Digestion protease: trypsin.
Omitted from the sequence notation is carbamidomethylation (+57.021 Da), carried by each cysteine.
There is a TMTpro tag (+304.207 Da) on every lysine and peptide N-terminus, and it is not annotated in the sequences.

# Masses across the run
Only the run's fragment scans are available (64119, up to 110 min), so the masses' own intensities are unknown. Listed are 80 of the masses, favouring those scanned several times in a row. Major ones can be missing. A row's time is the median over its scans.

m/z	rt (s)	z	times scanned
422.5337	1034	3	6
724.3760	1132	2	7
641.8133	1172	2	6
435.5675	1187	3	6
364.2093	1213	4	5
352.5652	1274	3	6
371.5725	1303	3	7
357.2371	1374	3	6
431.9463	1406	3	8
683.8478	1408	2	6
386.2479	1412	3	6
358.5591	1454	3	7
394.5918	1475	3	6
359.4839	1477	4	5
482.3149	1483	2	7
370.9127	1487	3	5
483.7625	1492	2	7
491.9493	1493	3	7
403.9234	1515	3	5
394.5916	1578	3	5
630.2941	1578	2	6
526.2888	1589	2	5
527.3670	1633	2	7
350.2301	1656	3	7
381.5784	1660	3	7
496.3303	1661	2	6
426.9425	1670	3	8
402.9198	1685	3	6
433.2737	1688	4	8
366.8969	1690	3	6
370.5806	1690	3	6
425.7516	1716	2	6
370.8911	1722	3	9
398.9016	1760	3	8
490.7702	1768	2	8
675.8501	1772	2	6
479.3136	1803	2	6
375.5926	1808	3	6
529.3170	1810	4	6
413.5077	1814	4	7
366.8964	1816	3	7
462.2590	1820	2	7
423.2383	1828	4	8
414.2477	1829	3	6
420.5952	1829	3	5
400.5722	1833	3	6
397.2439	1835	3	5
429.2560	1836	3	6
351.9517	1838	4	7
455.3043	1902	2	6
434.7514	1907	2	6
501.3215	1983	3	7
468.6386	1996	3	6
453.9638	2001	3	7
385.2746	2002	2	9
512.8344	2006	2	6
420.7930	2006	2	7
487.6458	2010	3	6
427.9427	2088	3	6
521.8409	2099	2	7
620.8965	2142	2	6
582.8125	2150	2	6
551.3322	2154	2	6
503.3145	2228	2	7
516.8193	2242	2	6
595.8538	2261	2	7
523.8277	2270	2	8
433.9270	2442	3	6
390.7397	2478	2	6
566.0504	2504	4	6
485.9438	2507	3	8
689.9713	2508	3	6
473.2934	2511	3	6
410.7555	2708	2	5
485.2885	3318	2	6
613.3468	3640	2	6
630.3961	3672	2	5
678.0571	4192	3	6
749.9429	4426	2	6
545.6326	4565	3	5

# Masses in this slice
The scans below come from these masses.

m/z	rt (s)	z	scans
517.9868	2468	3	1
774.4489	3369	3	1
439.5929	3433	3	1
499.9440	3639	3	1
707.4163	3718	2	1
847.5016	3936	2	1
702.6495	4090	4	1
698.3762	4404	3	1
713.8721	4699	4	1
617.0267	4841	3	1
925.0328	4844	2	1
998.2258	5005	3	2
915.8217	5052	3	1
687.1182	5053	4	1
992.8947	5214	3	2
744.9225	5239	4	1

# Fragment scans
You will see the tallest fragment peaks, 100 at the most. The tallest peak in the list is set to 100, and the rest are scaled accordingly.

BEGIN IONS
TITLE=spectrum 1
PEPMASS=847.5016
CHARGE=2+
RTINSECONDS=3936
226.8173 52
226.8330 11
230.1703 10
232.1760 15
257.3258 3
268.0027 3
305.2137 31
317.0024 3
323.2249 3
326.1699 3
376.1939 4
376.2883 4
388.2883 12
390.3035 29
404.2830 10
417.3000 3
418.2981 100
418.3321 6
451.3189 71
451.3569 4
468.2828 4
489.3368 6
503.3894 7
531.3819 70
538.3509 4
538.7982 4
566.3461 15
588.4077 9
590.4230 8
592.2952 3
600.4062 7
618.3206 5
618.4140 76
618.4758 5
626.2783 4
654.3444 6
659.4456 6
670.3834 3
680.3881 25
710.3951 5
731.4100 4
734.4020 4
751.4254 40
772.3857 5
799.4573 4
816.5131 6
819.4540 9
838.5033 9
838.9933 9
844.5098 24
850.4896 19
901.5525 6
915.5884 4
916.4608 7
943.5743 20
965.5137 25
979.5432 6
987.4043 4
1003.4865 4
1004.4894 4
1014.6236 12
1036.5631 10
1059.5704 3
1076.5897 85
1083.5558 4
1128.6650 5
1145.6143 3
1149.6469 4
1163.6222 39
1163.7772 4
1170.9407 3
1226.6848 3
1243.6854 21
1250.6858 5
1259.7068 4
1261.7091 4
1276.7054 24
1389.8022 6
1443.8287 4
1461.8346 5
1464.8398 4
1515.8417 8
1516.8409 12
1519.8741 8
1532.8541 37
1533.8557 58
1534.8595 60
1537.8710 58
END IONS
Candidates, best first:
#1 LLSPEVANDK (almost certain)
Peak labels: whole tag (305.21) | internal-PEV (326.17) | a_1 (390.30) | b_1 (418.30) | y_1 (451.32) | a_2 (503.39) | b_2 (531.38) | y_7(2+) (538.80) | y_2 (566.35) | a_3 (590.42) | b_3-H2O (600.41) | b_3 (618.41) | internal-PEVAND (626.28) | y_3 (680.39) | y_4-NH3 (734.40) | y_4 (751.43) | a_5 (816.51) | precursor-H2O(2+) (838.50) | precursor-NH3(2+) (838.99) | b_5 (844.51) | y_5 (850.49) | a_6 (915.59) | b_6 (943.57) | y_6 (979.54) | b_7 (1014.62) | y_7-NH3 (1059.57) | y_7 (1076.59) | b_8 (1128.67) | y_8-H2O (1145.61) | y_8 (1163.62) | b_9 (1243.69) | y_9 (1276.71)
Apparently also in the isolation window: IAVAGGQENM(+15.99)TLAPHLLENSR (3+, m/z 847.78): y_3 (376.19) | b_2 (489.34) | b_3 (588.41) | y_5 (618.32) | y_8 (965.51) | y_11 (1250.69)

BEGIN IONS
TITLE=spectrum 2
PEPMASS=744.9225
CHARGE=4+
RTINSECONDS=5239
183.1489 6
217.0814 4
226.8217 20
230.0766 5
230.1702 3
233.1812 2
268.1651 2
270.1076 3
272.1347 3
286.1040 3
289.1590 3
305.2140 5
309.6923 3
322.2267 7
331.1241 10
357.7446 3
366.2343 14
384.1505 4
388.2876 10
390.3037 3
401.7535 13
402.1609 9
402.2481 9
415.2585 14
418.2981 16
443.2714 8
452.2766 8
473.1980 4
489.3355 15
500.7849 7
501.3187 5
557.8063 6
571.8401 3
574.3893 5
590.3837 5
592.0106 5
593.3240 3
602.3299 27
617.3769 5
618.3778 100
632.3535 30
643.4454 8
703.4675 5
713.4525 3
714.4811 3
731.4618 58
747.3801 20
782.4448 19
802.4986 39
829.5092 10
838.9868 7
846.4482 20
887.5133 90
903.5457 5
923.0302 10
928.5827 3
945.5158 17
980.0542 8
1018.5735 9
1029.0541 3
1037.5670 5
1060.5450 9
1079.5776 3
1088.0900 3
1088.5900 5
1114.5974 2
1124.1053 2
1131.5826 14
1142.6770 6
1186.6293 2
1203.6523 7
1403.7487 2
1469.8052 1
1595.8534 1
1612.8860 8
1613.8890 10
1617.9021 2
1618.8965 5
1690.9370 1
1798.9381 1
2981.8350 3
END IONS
Candidates, best first:
#1 IAEIATDNAPIKADVVDMVINR (almost certain)
Peak labels: internal-TD (217.08) | internal-DN (230.08) | y_2-NH3 (272.13) | y_2 (289.16) | whole tag (305.21) | internal-TDN (331.12) | a_1 (390.30) | internal-ATDN (402.16) | y_3 (402.25) | b_1 (418.30) | b_2 (489.34) | y_4 (501.32) | a_3 (590.38) | y_13(3+) (592.01) | b_3 (618.38) | y_5 (632.35) | internal-PIK (643.45) | a_4 (703.47) | b_4-H2O (713.45) | internal-APIK (714.48) | b_4 (731.46) | y_6 (747.38) | y_11(2+) (782.44) | b_5 (802.50) | internal-PIKAD (829.51) | y_12(2+) (838.99) | y_7 (846.45) | y_13(2+) (887.51) | b_6 (903.55) | y_14(2+) (923.03) | internal-PIKADV (928.58) | y_8 (945.52) | y_15(2+) (980.05) | b_7 (1018.57) | y_16-NH3(2+) (1029.05) | y_16(2+) (1037.57) | y_9 (1060.55) | y_17-NH3(2+) (1079.58) | y_17(2+) (1088.09) | y_17(2+) 13C (1088.59) | b_8-H2O (1114.60) | y_10 (1131.58) | b_9-NH3 (1186.63) | b_9 (1203.65)

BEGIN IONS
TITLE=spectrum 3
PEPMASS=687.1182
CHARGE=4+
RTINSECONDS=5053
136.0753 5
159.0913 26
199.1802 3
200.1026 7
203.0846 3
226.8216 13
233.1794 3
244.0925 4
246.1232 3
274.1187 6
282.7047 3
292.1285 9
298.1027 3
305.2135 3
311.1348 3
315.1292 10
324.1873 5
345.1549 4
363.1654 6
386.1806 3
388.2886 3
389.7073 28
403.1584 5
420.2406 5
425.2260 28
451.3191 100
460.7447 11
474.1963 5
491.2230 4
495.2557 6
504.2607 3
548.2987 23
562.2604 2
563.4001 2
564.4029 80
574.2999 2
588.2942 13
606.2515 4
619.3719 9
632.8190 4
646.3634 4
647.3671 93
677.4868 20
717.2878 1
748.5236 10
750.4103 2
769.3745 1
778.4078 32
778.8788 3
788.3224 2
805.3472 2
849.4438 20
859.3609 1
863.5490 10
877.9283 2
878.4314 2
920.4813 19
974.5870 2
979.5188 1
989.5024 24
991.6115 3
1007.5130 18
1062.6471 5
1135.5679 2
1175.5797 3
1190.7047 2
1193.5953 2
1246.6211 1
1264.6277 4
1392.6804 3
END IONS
Candidates, best first:
#1 DAGVMAASWAQYQAQDALIK (almost certain)
Peak labels: imm. Y (136.08) | imm. W (159.09) | internal-AQ (200.10) | internal-MA (203.08) | internal-QD (244.09) | internal-SW-CO (246.12) | internal-SW (274.12) | y_2(2+) (282.70) | internal-QY (292.13) | whole tag (305.21) | internal-AQD (315.13) | internal-ASW (345.15) | internal-AQY (363.17) | internal-WAQ (386.18) | b_1 (420.24) | y_1 (451.32) | internal-AQYQ (491.22) | b_3 (548.30) | y_2 (564.40) | a_4 (619.37) | b_4 (647.37) | y_3 (677.49) | y_4 (748.52) | a_5 (750.41) | b_5 (778.41) | b_6 (849.44) | y_5 (863.55) | b_7 (920.48) | y_6-NH3 (974.59) | a_8 (979.52) | b_8-H2O (989.50) | y_6 (991.61) | b_8 (1007.51) | y_7 (1062.65) | b_9-H2O (1175.58) | y_8 (1190.70) | b_9 (1193.60) | b_10-H2O (1246.62) | b_10 (1264.63) | b_11 (1392.68)

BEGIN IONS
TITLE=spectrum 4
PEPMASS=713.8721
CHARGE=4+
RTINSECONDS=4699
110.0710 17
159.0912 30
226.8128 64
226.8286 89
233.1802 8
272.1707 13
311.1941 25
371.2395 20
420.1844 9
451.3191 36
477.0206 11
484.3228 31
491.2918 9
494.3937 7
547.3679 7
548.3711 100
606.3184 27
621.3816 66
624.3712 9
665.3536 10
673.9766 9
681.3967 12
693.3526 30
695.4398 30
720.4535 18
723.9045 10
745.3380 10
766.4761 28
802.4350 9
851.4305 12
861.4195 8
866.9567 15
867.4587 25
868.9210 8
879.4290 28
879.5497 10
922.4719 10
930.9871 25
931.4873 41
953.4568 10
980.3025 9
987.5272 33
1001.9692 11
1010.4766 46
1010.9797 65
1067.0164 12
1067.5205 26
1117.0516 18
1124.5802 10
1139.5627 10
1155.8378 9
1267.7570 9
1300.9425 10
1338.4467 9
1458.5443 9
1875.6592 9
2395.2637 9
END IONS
Candidates, best first:
#1 WDSWLQEQDREQNIVHIVPR (almost certain)
Peak labels: imm. H (110.07) | imm. W (159.09) | y_2 (272.17) | y_5(2+) (311.19) | y_3 (371.24) | y_4 (484.32) | b_1 (491.29) | b_2 (606.32) | y_5 (621.38) | a_3 (665.35) | b_3 (693.35) | y_6 (720.45) | y_13(2+) (802.44) | a_4 (851.43) | b_4-H2O (861.42) | y_14(2+) (866.96) | y_14(2+) 13C (867.46) | b_4 (879.43) | y_15-NH3(2+) (922.47) | y_15(2+) (930.99) | y_15(2+) 13C (931.49) | b_12(2+) (953.46) | y_16(2+) (987.53) | b_13-NH3(2+) (1001.97) | b_13(2+) (1010.48) | b_13(2+) 13C (1010.98) | b_14(2+) (1067.02) | b_14(2+) 13C (1067.52)

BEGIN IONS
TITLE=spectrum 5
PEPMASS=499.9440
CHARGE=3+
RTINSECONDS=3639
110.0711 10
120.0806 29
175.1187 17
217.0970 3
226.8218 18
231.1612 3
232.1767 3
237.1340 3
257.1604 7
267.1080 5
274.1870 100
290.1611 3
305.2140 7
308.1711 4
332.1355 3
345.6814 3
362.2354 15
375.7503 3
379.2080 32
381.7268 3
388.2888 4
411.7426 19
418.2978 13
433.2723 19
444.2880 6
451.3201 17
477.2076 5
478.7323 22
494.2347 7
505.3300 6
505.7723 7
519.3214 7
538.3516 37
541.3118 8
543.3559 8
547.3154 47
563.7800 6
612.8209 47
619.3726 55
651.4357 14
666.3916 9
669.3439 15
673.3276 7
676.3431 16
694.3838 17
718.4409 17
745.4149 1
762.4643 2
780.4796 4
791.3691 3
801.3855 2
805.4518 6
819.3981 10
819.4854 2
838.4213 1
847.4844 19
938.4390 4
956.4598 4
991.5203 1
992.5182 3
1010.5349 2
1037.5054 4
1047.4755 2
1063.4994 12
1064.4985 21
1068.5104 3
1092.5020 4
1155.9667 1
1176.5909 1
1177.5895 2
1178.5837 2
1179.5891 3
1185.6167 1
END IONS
Candidates, best first:
#1 RVFDMGVDVR (almost certain)
Peak labels: imm. F (120.08) | y_1 (175.12) | b_1(2+) (231.16) | y_2-NH3 (257.16) | y_2 (274.19) | whole tag (305.21) | b_4(2+) (411.74) | b_6(2+) (505.77) | b_2-NH3 (543.36) | b_8(2+) (612.82) | y_6 (676.34) | y_7 (791.37) | b_4-NH3 (805.45) | y_8 (938.44) | b_6 (1010.53) | y_9 (1037.51)

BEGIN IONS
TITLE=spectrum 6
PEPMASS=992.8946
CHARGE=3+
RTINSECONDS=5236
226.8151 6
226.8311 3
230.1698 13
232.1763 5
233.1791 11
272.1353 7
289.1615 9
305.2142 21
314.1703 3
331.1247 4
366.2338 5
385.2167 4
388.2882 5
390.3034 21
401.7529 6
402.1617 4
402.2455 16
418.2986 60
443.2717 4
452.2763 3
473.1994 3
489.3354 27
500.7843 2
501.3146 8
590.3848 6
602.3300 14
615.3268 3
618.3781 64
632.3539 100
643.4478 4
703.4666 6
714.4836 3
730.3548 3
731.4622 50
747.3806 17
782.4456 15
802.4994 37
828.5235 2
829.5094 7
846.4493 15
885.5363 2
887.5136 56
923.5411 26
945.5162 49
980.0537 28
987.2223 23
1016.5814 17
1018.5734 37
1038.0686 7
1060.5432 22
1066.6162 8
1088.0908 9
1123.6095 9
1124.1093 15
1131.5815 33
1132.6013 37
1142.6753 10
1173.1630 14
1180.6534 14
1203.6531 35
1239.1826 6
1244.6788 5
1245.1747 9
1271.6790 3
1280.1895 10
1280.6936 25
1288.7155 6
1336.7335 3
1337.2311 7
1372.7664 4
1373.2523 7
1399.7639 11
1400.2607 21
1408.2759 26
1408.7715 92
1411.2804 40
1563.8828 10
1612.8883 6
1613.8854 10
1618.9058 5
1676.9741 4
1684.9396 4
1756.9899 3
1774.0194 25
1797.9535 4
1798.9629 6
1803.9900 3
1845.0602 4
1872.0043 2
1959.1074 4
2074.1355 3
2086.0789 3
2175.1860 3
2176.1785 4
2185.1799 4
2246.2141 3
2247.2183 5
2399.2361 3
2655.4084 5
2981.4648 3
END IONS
Same neutral mass as scan 2, in a different charge state and at about the same time. The peaks in common include that scan's y_7, y_8, y_9, y_10, y_11(2+), y_13(2+), y_15(2+) and y_17(2+).
Candidates, best first:
#1 IAEIATDNAPIKADVVDMVINR (almost certain)
Peak labels: y_2-NH3 (272.14) | y_2 (289.16) | whole tag (305.21) | internal-AEI (314.17) | internal-TDN (331.12) | y_3-NH3 (385.22) | a_1 (390.30) | internal-ATDN (402.16) | y_3 (402.25) | b_1 (418.30) | b_2 (489.34) | y_4 (501.31) | a_3 (590.38) | y_5-NH3 (615.33) | b_3 (618.38) | y_5 (632.35) | internal-PIK (643.45) | a_4 (703.47) | internal-APIK (714.48) | y_6-NH3 (730.35) | b_4 (731.46) | y_6 (747.38) | y_11(2+) (782.45) | b_5 (802.50) | internal-PIKAD (829.51) | y_7 (846.45) | b_6-H2O (885.54) | y_13(2+) (887.51) | b_12(2+) (923.54) | y_8 (945.52) | y_15(2+) (980.05) | precursor-NH3(3+) (987.22) | b_14(2+) (1016.58) | b_7 (1018.57) | y_9 (1060.54) | y_17(2+) (1088.09) | y_18(2+) (1123.61) | y_18(2+) 13C (1124.11) | y_10 (1131.58) | b_17(2+) (1173.16) | b_9 (1203.65) | y_20(2+) (1244.68) | y_20(2+) 13C (1245.17) | y_21-NH3(2+) (1271.68) | y_21(2+) (1280.19) | y_21(2+) 13C (1280.69) | y_11 (1563.88) | y_12 (1676.97) | y_13-NH3 (1756.99) | y_13 (1774.02) | y_14 (1845.06) | y_15 (1959.11) | y_16 (2074.14) | y_17 (2175.19) | y_17 13C (2176.18) | y_18 (2246.21) | y_18 13C (2247.22)

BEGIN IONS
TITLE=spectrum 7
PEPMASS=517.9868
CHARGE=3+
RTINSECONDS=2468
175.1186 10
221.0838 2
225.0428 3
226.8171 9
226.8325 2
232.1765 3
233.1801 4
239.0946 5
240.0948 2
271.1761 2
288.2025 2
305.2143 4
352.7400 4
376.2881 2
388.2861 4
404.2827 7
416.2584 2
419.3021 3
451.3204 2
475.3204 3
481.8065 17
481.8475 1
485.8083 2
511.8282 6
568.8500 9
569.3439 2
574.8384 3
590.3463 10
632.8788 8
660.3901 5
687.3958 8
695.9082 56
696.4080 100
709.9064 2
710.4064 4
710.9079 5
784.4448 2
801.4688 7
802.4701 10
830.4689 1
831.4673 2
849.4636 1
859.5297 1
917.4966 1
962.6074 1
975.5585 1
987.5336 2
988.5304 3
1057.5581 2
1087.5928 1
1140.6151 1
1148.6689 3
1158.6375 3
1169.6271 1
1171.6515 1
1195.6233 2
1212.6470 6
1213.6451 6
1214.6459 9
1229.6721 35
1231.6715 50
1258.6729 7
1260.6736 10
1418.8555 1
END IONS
Candidates, best first:
#1 VADKNQLR (almost certain)
Peak labels: y_1 (175.12) | y_2-NH3 (271.18) | y_2 (288.20) | whole tag (305.21) | a_1 (376.29) | b_1 (404.28) | y_3 (416.26) | b_2 (475.32) | y_5(2+) (481.81) | b_4(2+) (511.83) | b_5(2+) (568.85) | y_7(2+) (574.84) | b_3 (590.35) | b_6(2+) (632.88) | y_5 (962.61) | y_7 (1148.67)

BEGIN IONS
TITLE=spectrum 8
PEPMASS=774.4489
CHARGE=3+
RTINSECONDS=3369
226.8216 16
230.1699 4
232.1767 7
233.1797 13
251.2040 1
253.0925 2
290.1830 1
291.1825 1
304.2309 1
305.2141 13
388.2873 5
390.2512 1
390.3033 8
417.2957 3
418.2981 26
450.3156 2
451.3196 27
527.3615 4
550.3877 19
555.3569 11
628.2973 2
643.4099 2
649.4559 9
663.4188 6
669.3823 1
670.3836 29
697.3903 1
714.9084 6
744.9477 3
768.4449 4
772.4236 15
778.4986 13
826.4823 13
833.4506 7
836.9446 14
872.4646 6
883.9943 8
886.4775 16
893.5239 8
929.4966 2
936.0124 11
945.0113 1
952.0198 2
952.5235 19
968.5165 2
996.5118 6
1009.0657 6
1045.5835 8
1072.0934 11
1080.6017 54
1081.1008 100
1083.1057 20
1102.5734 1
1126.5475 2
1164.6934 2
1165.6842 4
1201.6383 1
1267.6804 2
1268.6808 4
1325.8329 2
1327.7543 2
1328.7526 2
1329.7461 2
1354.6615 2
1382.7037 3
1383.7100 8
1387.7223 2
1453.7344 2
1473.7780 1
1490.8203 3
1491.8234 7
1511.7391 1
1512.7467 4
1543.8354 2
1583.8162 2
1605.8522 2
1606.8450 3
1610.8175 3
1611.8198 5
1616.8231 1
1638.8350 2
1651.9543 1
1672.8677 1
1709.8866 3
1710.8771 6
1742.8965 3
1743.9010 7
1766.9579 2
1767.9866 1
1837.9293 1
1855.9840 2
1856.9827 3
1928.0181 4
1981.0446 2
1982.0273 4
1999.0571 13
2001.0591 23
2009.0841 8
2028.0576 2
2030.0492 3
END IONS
Candidates, best first:
#1 LHDYYKDEVVK (almost certain)
Peak labels: whole tag (305.21) | a_1 (390.30) | b_1 (418.30) | y_1 (451.32) | a_2 (527.36) | y_2 (550.39) | b_2 (555.36) | y_3 (649.46) | y_6(2+) (663.42) | b_3 (670.38) | b_6(2+) (714.91) | y_7(2+) (744.95) | precursor-H2O(3+) (768.44) | b_7(2+) (772.42) | y_4 (778.50) | y_8(2+) (826.48) | b_4 (833.45) | b_8(2+) (836.94) | y_9(2+) (883.99) | b_9(2+) (886.48) | y_5 (893.52) | b_10(2+) (936.01) | y_10(2+) (952.52) | a_5 (968.52) | b_5 (996.51) | y_6 (1325.83) | b_7 (1543.84) | y_8 (1651.95) | b_8 (1672.87)

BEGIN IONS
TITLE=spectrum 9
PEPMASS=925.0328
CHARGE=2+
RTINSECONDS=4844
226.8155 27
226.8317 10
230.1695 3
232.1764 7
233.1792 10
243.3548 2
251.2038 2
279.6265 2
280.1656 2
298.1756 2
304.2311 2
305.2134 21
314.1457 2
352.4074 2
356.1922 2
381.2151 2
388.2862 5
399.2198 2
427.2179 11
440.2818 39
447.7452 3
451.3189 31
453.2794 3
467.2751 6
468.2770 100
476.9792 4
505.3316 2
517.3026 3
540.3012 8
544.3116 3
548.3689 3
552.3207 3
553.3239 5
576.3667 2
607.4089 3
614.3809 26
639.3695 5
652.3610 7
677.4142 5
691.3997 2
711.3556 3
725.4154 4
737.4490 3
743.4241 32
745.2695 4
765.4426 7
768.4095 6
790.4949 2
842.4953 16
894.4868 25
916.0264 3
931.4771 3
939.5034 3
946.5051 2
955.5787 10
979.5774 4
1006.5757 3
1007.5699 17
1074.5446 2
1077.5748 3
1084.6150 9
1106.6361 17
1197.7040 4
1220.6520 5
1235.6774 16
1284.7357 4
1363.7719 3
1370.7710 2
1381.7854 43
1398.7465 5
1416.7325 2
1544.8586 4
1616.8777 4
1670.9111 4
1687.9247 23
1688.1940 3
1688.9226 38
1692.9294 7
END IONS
Candidates, best first:
#1 YPSLELVEYK (almost certain)
Peak labels: internal-PSL-H2O (280.17) | internal-PSL (298.18) | whole tag (305.21) | internal-PSLE (427.22) | a_1 (440.28) | y_1 (451.32) | b_1 (468.28) | internal-PSLEL (540.30) | y_2 (614.38) | internal-PSLELV (639.37) | b_3 (652.36) | y_9(2+) (691.40) | y_3-H2O (725.42) | a_4 (737.45) | y_3 (743.42) | b_4 (765.44) | y_4 (842.50) | b_5 (894.49) | precursor-H2O(2+) (916.03) | y_5 (955.58) | a_6 (979.58) | b_6 (1007.57) | y_6 (1084.62) | b_7 (1106.64) | y_7 (1197.70) | b_8 (1235.68) | y_8 (1284.74) | y_9-H2O (1363.77) | y_9 (1381.79) | b_9 (1398.75)
Apparently also in the isolation window: TVATLNQAALLQNSYSSLSTNAAESEDGVK (4+, m/z 923.49): b_2 (505.33) | b_3 (576.37) | y_3 (607.41) | b_4 (677.41) | b_5 (790.49)

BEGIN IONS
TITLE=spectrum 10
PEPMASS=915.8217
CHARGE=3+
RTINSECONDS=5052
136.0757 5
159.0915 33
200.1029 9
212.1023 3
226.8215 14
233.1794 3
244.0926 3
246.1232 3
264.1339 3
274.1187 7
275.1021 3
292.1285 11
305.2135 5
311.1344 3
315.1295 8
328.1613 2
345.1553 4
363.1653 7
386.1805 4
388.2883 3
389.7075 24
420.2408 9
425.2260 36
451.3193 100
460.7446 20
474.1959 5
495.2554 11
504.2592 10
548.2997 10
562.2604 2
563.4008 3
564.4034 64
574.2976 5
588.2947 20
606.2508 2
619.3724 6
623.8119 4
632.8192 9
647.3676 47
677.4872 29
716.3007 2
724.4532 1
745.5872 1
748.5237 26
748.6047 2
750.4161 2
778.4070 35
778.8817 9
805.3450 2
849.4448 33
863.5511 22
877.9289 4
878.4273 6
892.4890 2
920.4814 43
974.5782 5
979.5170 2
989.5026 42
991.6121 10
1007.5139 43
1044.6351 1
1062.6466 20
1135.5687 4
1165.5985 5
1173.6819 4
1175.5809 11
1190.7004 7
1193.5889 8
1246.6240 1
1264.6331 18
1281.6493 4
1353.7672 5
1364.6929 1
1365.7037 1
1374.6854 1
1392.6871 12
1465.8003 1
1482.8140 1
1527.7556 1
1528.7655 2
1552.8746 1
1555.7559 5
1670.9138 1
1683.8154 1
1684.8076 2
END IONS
The same neutral mass as scan 3, in a different charge state and at about the same time. Shared peaks include that scan's y_1, y_2, y_3, y_4, y_5, y_6, y_7 and y_8.
Candidates, best first:
#1 DAGVMAASWAQYQAQDALIK (almost certain)
Peak labels: imm. Y (136.08) | imm. W (159.09) | internal-AQ (200.10) | internal-QD (244.09) | internal-SW-CO (246.12) | internal-QY-CO (264.13) | internal-SW (274.12) | internal-QY (292.13) | whole tag (305.21) | internal-AQD (315.13) | internal-QAQ (328.16) | internal-ASW (345.16) | internal-AQY (363.17) | internal-WAQ (386.18) | b_1 (420.24) | y_1 (451.32) | b_3 (548.30) | y_2 (564.40) | a_4 (619.37) | b_4 (647.37) | y_3 (677.49) | y_4 (748.52) | a_5 (750.42) | b_5 (778.41) | b_6 (849.44) | y_5 (863.55) | a_7 (892.49) | b_7 (920.48) | y_6-NH3 (974.58) | a_8 (979.52) | b_8-H2O (989.50) | y_6 (991.61) | b_8 (1007.51) | y_7-H2O (1044.64) | y_7 (1062.65) | a_9 (1165.60) | y_8-NH3 (1173.68) | b_9-H2O (1175.58) | y_8 (1190.70) | b_9 (1193.59) | b_10-H2O (1246.62) | b_10 (1264.63) | y_9 (1353.77) | a_11 (1364.69) | a_11 13C (1365.70) | b_11-H2O (1374.69) | b_11 (1392.69) | a_12 (1527.76) | a_12 13C (1528.77) | y_11 (1552.87) | b_12 (1555.76) | b_13 (1683.82) | b_13 13C (1684.81)

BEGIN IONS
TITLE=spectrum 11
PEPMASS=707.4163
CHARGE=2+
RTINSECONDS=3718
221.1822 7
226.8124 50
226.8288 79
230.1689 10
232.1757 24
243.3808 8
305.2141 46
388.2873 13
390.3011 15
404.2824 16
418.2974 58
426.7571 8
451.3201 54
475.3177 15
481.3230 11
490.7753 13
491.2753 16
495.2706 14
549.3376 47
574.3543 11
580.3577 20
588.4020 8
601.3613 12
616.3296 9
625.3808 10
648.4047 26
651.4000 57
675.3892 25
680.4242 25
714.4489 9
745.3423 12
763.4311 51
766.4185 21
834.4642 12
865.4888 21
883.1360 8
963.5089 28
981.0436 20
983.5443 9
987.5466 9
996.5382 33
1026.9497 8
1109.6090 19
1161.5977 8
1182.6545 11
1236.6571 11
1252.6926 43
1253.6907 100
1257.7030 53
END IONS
Candidates, best first:
#1 LMVDAEK (almost certain)
Peak labels: whole tag (305.21) | a_1 (390.30) | b_1 (418.30) | y_1 (451.32) | b_2 (549.34) | y_2 (580.36) | b_3 (648.40) | y_3 (651.40) | b_4 (763.43) | y_4 (766.42) | b_5 (834.46) | y_5 (865.49) | b_6 (963.51) | y_6 (996.54)

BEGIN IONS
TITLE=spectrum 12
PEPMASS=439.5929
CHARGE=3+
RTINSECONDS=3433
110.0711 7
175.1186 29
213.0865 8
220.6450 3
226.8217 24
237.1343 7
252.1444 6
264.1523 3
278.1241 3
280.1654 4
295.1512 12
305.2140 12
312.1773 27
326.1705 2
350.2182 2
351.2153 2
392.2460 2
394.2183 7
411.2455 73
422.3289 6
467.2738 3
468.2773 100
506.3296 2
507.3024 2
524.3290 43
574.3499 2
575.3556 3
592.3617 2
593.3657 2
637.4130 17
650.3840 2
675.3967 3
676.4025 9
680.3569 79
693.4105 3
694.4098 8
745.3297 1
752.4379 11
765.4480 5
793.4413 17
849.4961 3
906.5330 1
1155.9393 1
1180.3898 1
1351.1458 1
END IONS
Candidates, best first:
#1 YPDLIVHR (almost certain)
Peak labels: imm. H (110.07) | y_1 (175.12) | internal-PD (213.09) | internal-VH (237.13) | y_2-NH3 (295.15) | whole tag (305.21) | y_2 (312.18) | internal-PDL (326.17) | internal-IVH (350.22) | y_3-NH3 (394.22) | y_3 (411.25) | b_1 (468.28) | y_4-NH3 (507.30) | y_4 (524.33) | y_5 (637.41) | b_3 (680.36) | y_6 (752.44) | a_4 (765.45) | b_4 (793.44) | y_7 (849.50)

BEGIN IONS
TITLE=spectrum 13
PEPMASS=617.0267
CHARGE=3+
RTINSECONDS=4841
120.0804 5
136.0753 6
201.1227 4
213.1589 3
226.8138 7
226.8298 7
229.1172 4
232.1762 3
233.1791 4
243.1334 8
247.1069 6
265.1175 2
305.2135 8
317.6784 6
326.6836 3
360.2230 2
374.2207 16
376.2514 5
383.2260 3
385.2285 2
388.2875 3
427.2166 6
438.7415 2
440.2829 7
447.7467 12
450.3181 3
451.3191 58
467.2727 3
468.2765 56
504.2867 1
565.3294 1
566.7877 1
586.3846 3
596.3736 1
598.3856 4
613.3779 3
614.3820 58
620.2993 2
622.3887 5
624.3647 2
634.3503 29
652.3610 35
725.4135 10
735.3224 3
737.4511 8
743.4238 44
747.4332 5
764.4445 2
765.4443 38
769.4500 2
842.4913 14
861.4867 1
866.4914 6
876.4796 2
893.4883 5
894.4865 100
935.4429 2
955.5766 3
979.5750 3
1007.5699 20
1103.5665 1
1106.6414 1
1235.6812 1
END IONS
Same neutral mass as scan 9, at another charge and at about the same time. Shared peaks include that scan's b_6, b_7, b_8, y_1, y_2, y_3, y_4 and y_5.
Candidates, best first:
#1 YPSLELVEYK (almost certain)
Peak labels: imm. Y (136.08) | internal-SL (201.12) | internal-LV (213.16) | internal-VE (229.12) | internal-LE (243.13) | whole tag (305.21) | internal-PSLE (427.22) | a_1 (440.28) | y_1 (451.32) | b_1 (468.28) | b_2 (565.33) | y_2-H2O (596.37) | y_2 (614.38) | a_3 (624.36) | b_3-H2O (634.35) | b_3 (652.36) | y_3-H2O (725.41) | a_4 (737.45) | y_3 (743.42) | b_4-H2O (747.43) | b_4 (765.44) | y_4 (842.49) | a_5 (866.49) | b_5-H2O (876.48) | b_5 (894.49) | y_5 (955.58) | a_6 (979.58) | b_6 (1007.57) | b_7 (1106.64) | b_8 (1235.68)

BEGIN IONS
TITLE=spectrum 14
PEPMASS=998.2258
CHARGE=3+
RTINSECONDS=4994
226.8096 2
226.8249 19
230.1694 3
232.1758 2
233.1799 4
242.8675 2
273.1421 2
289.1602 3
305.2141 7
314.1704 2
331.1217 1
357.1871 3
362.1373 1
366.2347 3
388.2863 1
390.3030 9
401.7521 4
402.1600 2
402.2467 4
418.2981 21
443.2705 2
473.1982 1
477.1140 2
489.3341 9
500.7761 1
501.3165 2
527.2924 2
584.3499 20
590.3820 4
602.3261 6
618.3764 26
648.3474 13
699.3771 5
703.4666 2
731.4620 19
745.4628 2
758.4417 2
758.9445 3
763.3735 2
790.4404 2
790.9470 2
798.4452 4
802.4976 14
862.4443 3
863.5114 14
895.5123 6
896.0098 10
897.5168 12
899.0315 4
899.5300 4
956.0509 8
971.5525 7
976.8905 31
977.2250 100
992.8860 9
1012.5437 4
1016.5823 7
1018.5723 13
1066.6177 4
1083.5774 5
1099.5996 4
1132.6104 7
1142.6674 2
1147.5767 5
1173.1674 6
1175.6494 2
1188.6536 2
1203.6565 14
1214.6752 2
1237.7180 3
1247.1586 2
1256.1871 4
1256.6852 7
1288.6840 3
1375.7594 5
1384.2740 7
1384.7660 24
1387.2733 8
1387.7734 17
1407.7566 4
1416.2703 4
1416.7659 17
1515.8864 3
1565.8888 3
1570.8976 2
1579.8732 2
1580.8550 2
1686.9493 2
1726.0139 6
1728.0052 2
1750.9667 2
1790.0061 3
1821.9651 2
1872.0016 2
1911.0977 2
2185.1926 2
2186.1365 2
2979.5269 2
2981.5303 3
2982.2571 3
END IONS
Relative to scan 6, the neutral mass is about 15.99 Da heavier. The peaks in common include that scan's b_5, b_7, b_9, b_14(2+), b_17(2+), y_2, y_3 and y_4. Shifted by that mass: scan 6's y_5 to 648.35, y_6 to 763.37, y_7 to 862.44, y_10 to 1147.58, y_11 to 1579.87.
Candidates, best first:
#1 IAEIATDNAPIKADVVDM(+15.99)VINR (almost certain)
Peak labels: y_2 (289.16) | whole tag (305.21) | internal-AEI (314.17) | internal-TDN (331.12) | internal-VDM(+15.99) (362.14) | a_1 (390.30) | internal-ATDN (402.16) | y_3 (402.25) | b_1 (418.30) | b_2 (489.33) | y_4 (501.32) | y_5-CH4SO (584.35) | a_3 (590.38) | b_3 (618.38) | y_5 (648.35) | y_6-CH4SO (699.38) | a_4 (703.47) | b_4 (731.46) | y_11-CH4SO(2+) (758.44) | y_11-CH4SO(2+) 13C (758.94) | y_6 (763.37) | y_11(2+) (790.44) | y_11(2+) 13C (790.95) | y_7-CH4SO (798.45) | b_5 (802.50) | y_7 (862.44) | y_13-CH4SO(2+) (863.51) | y_13(2+) (895.51) | y_13(2+) 13C (896.01) | y_8-CH4SO (897.52) | precursor-CH4SO(3+) (976.89) | precursor-CH4SO(3+) 13C (977.23) | y_9-CH4SO (1012.54) | b_14(2+) (1016.58) | b_7 (1018.57) | y_10-CH4SO (1083.58) | b_8 (1132.61) | y_10 (1147.58) | b_17(2+) (1173.17) | a_9 (1175.65) | b_9 (1203.66) | y_11-CH4SO (1515.89) | y_11 (1579.87) | y_13-CH4SO (1726.01) | y_13 (1790.01) | y_15-CH4SO (1911.10)

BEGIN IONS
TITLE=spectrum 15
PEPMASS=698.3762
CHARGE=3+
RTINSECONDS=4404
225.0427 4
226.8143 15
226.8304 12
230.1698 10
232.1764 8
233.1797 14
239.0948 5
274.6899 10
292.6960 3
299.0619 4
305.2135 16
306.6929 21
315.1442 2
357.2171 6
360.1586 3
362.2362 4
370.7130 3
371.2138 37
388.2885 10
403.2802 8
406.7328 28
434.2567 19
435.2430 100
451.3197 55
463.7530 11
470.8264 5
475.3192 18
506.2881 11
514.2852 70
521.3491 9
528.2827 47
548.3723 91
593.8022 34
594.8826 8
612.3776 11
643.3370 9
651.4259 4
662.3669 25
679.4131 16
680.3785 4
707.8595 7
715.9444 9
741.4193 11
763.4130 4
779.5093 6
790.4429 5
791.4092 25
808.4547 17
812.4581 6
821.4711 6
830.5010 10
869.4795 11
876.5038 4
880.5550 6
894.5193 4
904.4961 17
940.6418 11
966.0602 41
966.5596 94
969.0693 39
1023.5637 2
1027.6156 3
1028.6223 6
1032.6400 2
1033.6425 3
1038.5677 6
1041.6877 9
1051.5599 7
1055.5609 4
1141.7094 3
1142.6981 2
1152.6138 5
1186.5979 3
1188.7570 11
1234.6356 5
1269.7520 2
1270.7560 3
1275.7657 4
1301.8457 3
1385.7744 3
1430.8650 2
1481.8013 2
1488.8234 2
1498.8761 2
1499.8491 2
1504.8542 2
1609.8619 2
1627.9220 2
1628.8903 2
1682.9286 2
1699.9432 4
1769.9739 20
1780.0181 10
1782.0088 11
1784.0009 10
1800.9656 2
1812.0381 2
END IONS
Candidates, best first:
#1 GLHEAGWMVEMPK (almost certain)
Peak labels: y_2(2+) (274.69) | whole tag (305.21) | b_3(2+) (306.69) | internal-AGW (315.14) | internal-MVE (360.16) | b_1 (362.24) | b_4(2+) (371.21) | b_5(2+) (406.73) | b_6(2+) (435.24) | y_1 (451.32) | b_2 (475.32) | b_7(2+) (528.28) | y_2 (548.37) | b_8(2+) (593.80) | b_3 (612.38) | b_9(2+) (643.34) | y_3 (679.41) | b_10(2+) (707.86) | b_4 (741.42) | y_4-H2O (790.44) | y_4 (808.45) | b_5 (812.46) | b_6 (869.48) | y_6 (1038.57) | b_7 (1055.56) | b_8 (1186.60)
Apparently also in the isolation window: EIDEIFTGKK (3+, m/z 698.09): b_3 (662.37) | b_4 (791.41) | b_5 (904.50) | y_3 (940.64) | y_4 (1041.69) | b_6 (1051.56) | b_7 (1152.61) | y_5 (1188.76) | y_6 (1301.85)

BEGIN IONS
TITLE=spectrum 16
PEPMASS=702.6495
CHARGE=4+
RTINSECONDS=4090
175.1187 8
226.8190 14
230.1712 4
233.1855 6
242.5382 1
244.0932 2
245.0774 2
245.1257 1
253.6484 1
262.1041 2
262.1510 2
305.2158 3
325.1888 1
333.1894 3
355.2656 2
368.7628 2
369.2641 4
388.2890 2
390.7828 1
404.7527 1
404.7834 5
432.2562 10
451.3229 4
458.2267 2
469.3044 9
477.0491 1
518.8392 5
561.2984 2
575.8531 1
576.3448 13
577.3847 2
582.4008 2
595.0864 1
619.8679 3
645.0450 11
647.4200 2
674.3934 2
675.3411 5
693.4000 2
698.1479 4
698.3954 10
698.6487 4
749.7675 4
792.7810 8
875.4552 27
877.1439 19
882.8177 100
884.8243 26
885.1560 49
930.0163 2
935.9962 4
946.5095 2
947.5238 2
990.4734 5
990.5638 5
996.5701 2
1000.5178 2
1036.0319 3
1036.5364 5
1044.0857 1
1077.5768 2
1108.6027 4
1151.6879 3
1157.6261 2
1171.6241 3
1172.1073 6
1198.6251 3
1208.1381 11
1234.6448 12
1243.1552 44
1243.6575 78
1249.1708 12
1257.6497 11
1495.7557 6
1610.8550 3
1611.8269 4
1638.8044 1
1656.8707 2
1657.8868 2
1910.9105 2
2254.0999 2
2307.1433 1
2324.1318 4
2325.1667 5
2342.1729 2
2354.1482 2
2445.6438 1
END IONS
Candidates, best first:
#1 KAEVDSFKDSLNEVASR (almost certain)
Peak labels: y_1 (175.12) | y_2-NH3 (245.13) | y_2 (262.15) | whole tag (305.22) | y_3 (333.19) | b_1(2+) (369.26) | b_2(2+) (404.78) | y_4 (432.26) | b_3(2+) (469.30) | b_4(2+) (518.84) | y_5 (561.30) | b_5(2+) (576.34) | b_6(2+) (619.87) | b_9(3+) (645.05) | y_6 (675.34) | b_7(2+) (693.40) | precursor-H2O(4+) (698.15) | precursor-NH3(4+) (698.40) | precursor-NH3(4+) 13C (698.65) | b_12(3+) (749.77) | b_13(3+) (792.78) | y_8 (875.46) | y_14(2+) (936.00) | y_9 (990.47) | y_15(2+) (1000.52) | y_16(2+) (1036.03) | y_16(2+) 13C (1036.54) | b_5 (1151.69) | y_12 (1656.87) | y_12 13C (1657.89)

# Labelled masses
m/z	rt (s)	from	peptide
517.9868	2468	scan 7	VADKNQLR
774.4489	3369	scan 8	LHDYYKDEVVK
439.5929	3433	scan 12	YPDLIVHR
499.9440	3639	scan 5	RVFDMGVDVR
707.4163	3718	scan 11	LMVDAEK
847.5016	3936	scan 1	LLSPEVANDK
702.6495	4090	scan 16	KAEVDSFKDSLNEVASR
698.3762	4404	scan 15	GLHEAGWMVEMPK
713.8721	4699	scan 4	WDSWLQEQDREQNIVHIVPR
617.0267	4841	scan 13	YPSLELVEYK
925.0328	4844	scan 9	YPSLELVEYK
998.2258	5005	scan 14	IAEIATDNAPIKADVVDM(+15.99)VINR
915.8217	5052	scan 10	DAGVMAASWAQYQAQDALIK
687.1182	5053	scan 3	DAGVMAASWAQYQAQDALIK
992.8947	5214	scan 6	IAEIATDNAPIKADVVDMVINR
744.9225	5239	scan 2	IAEIATDNAPIKADVVDMVINR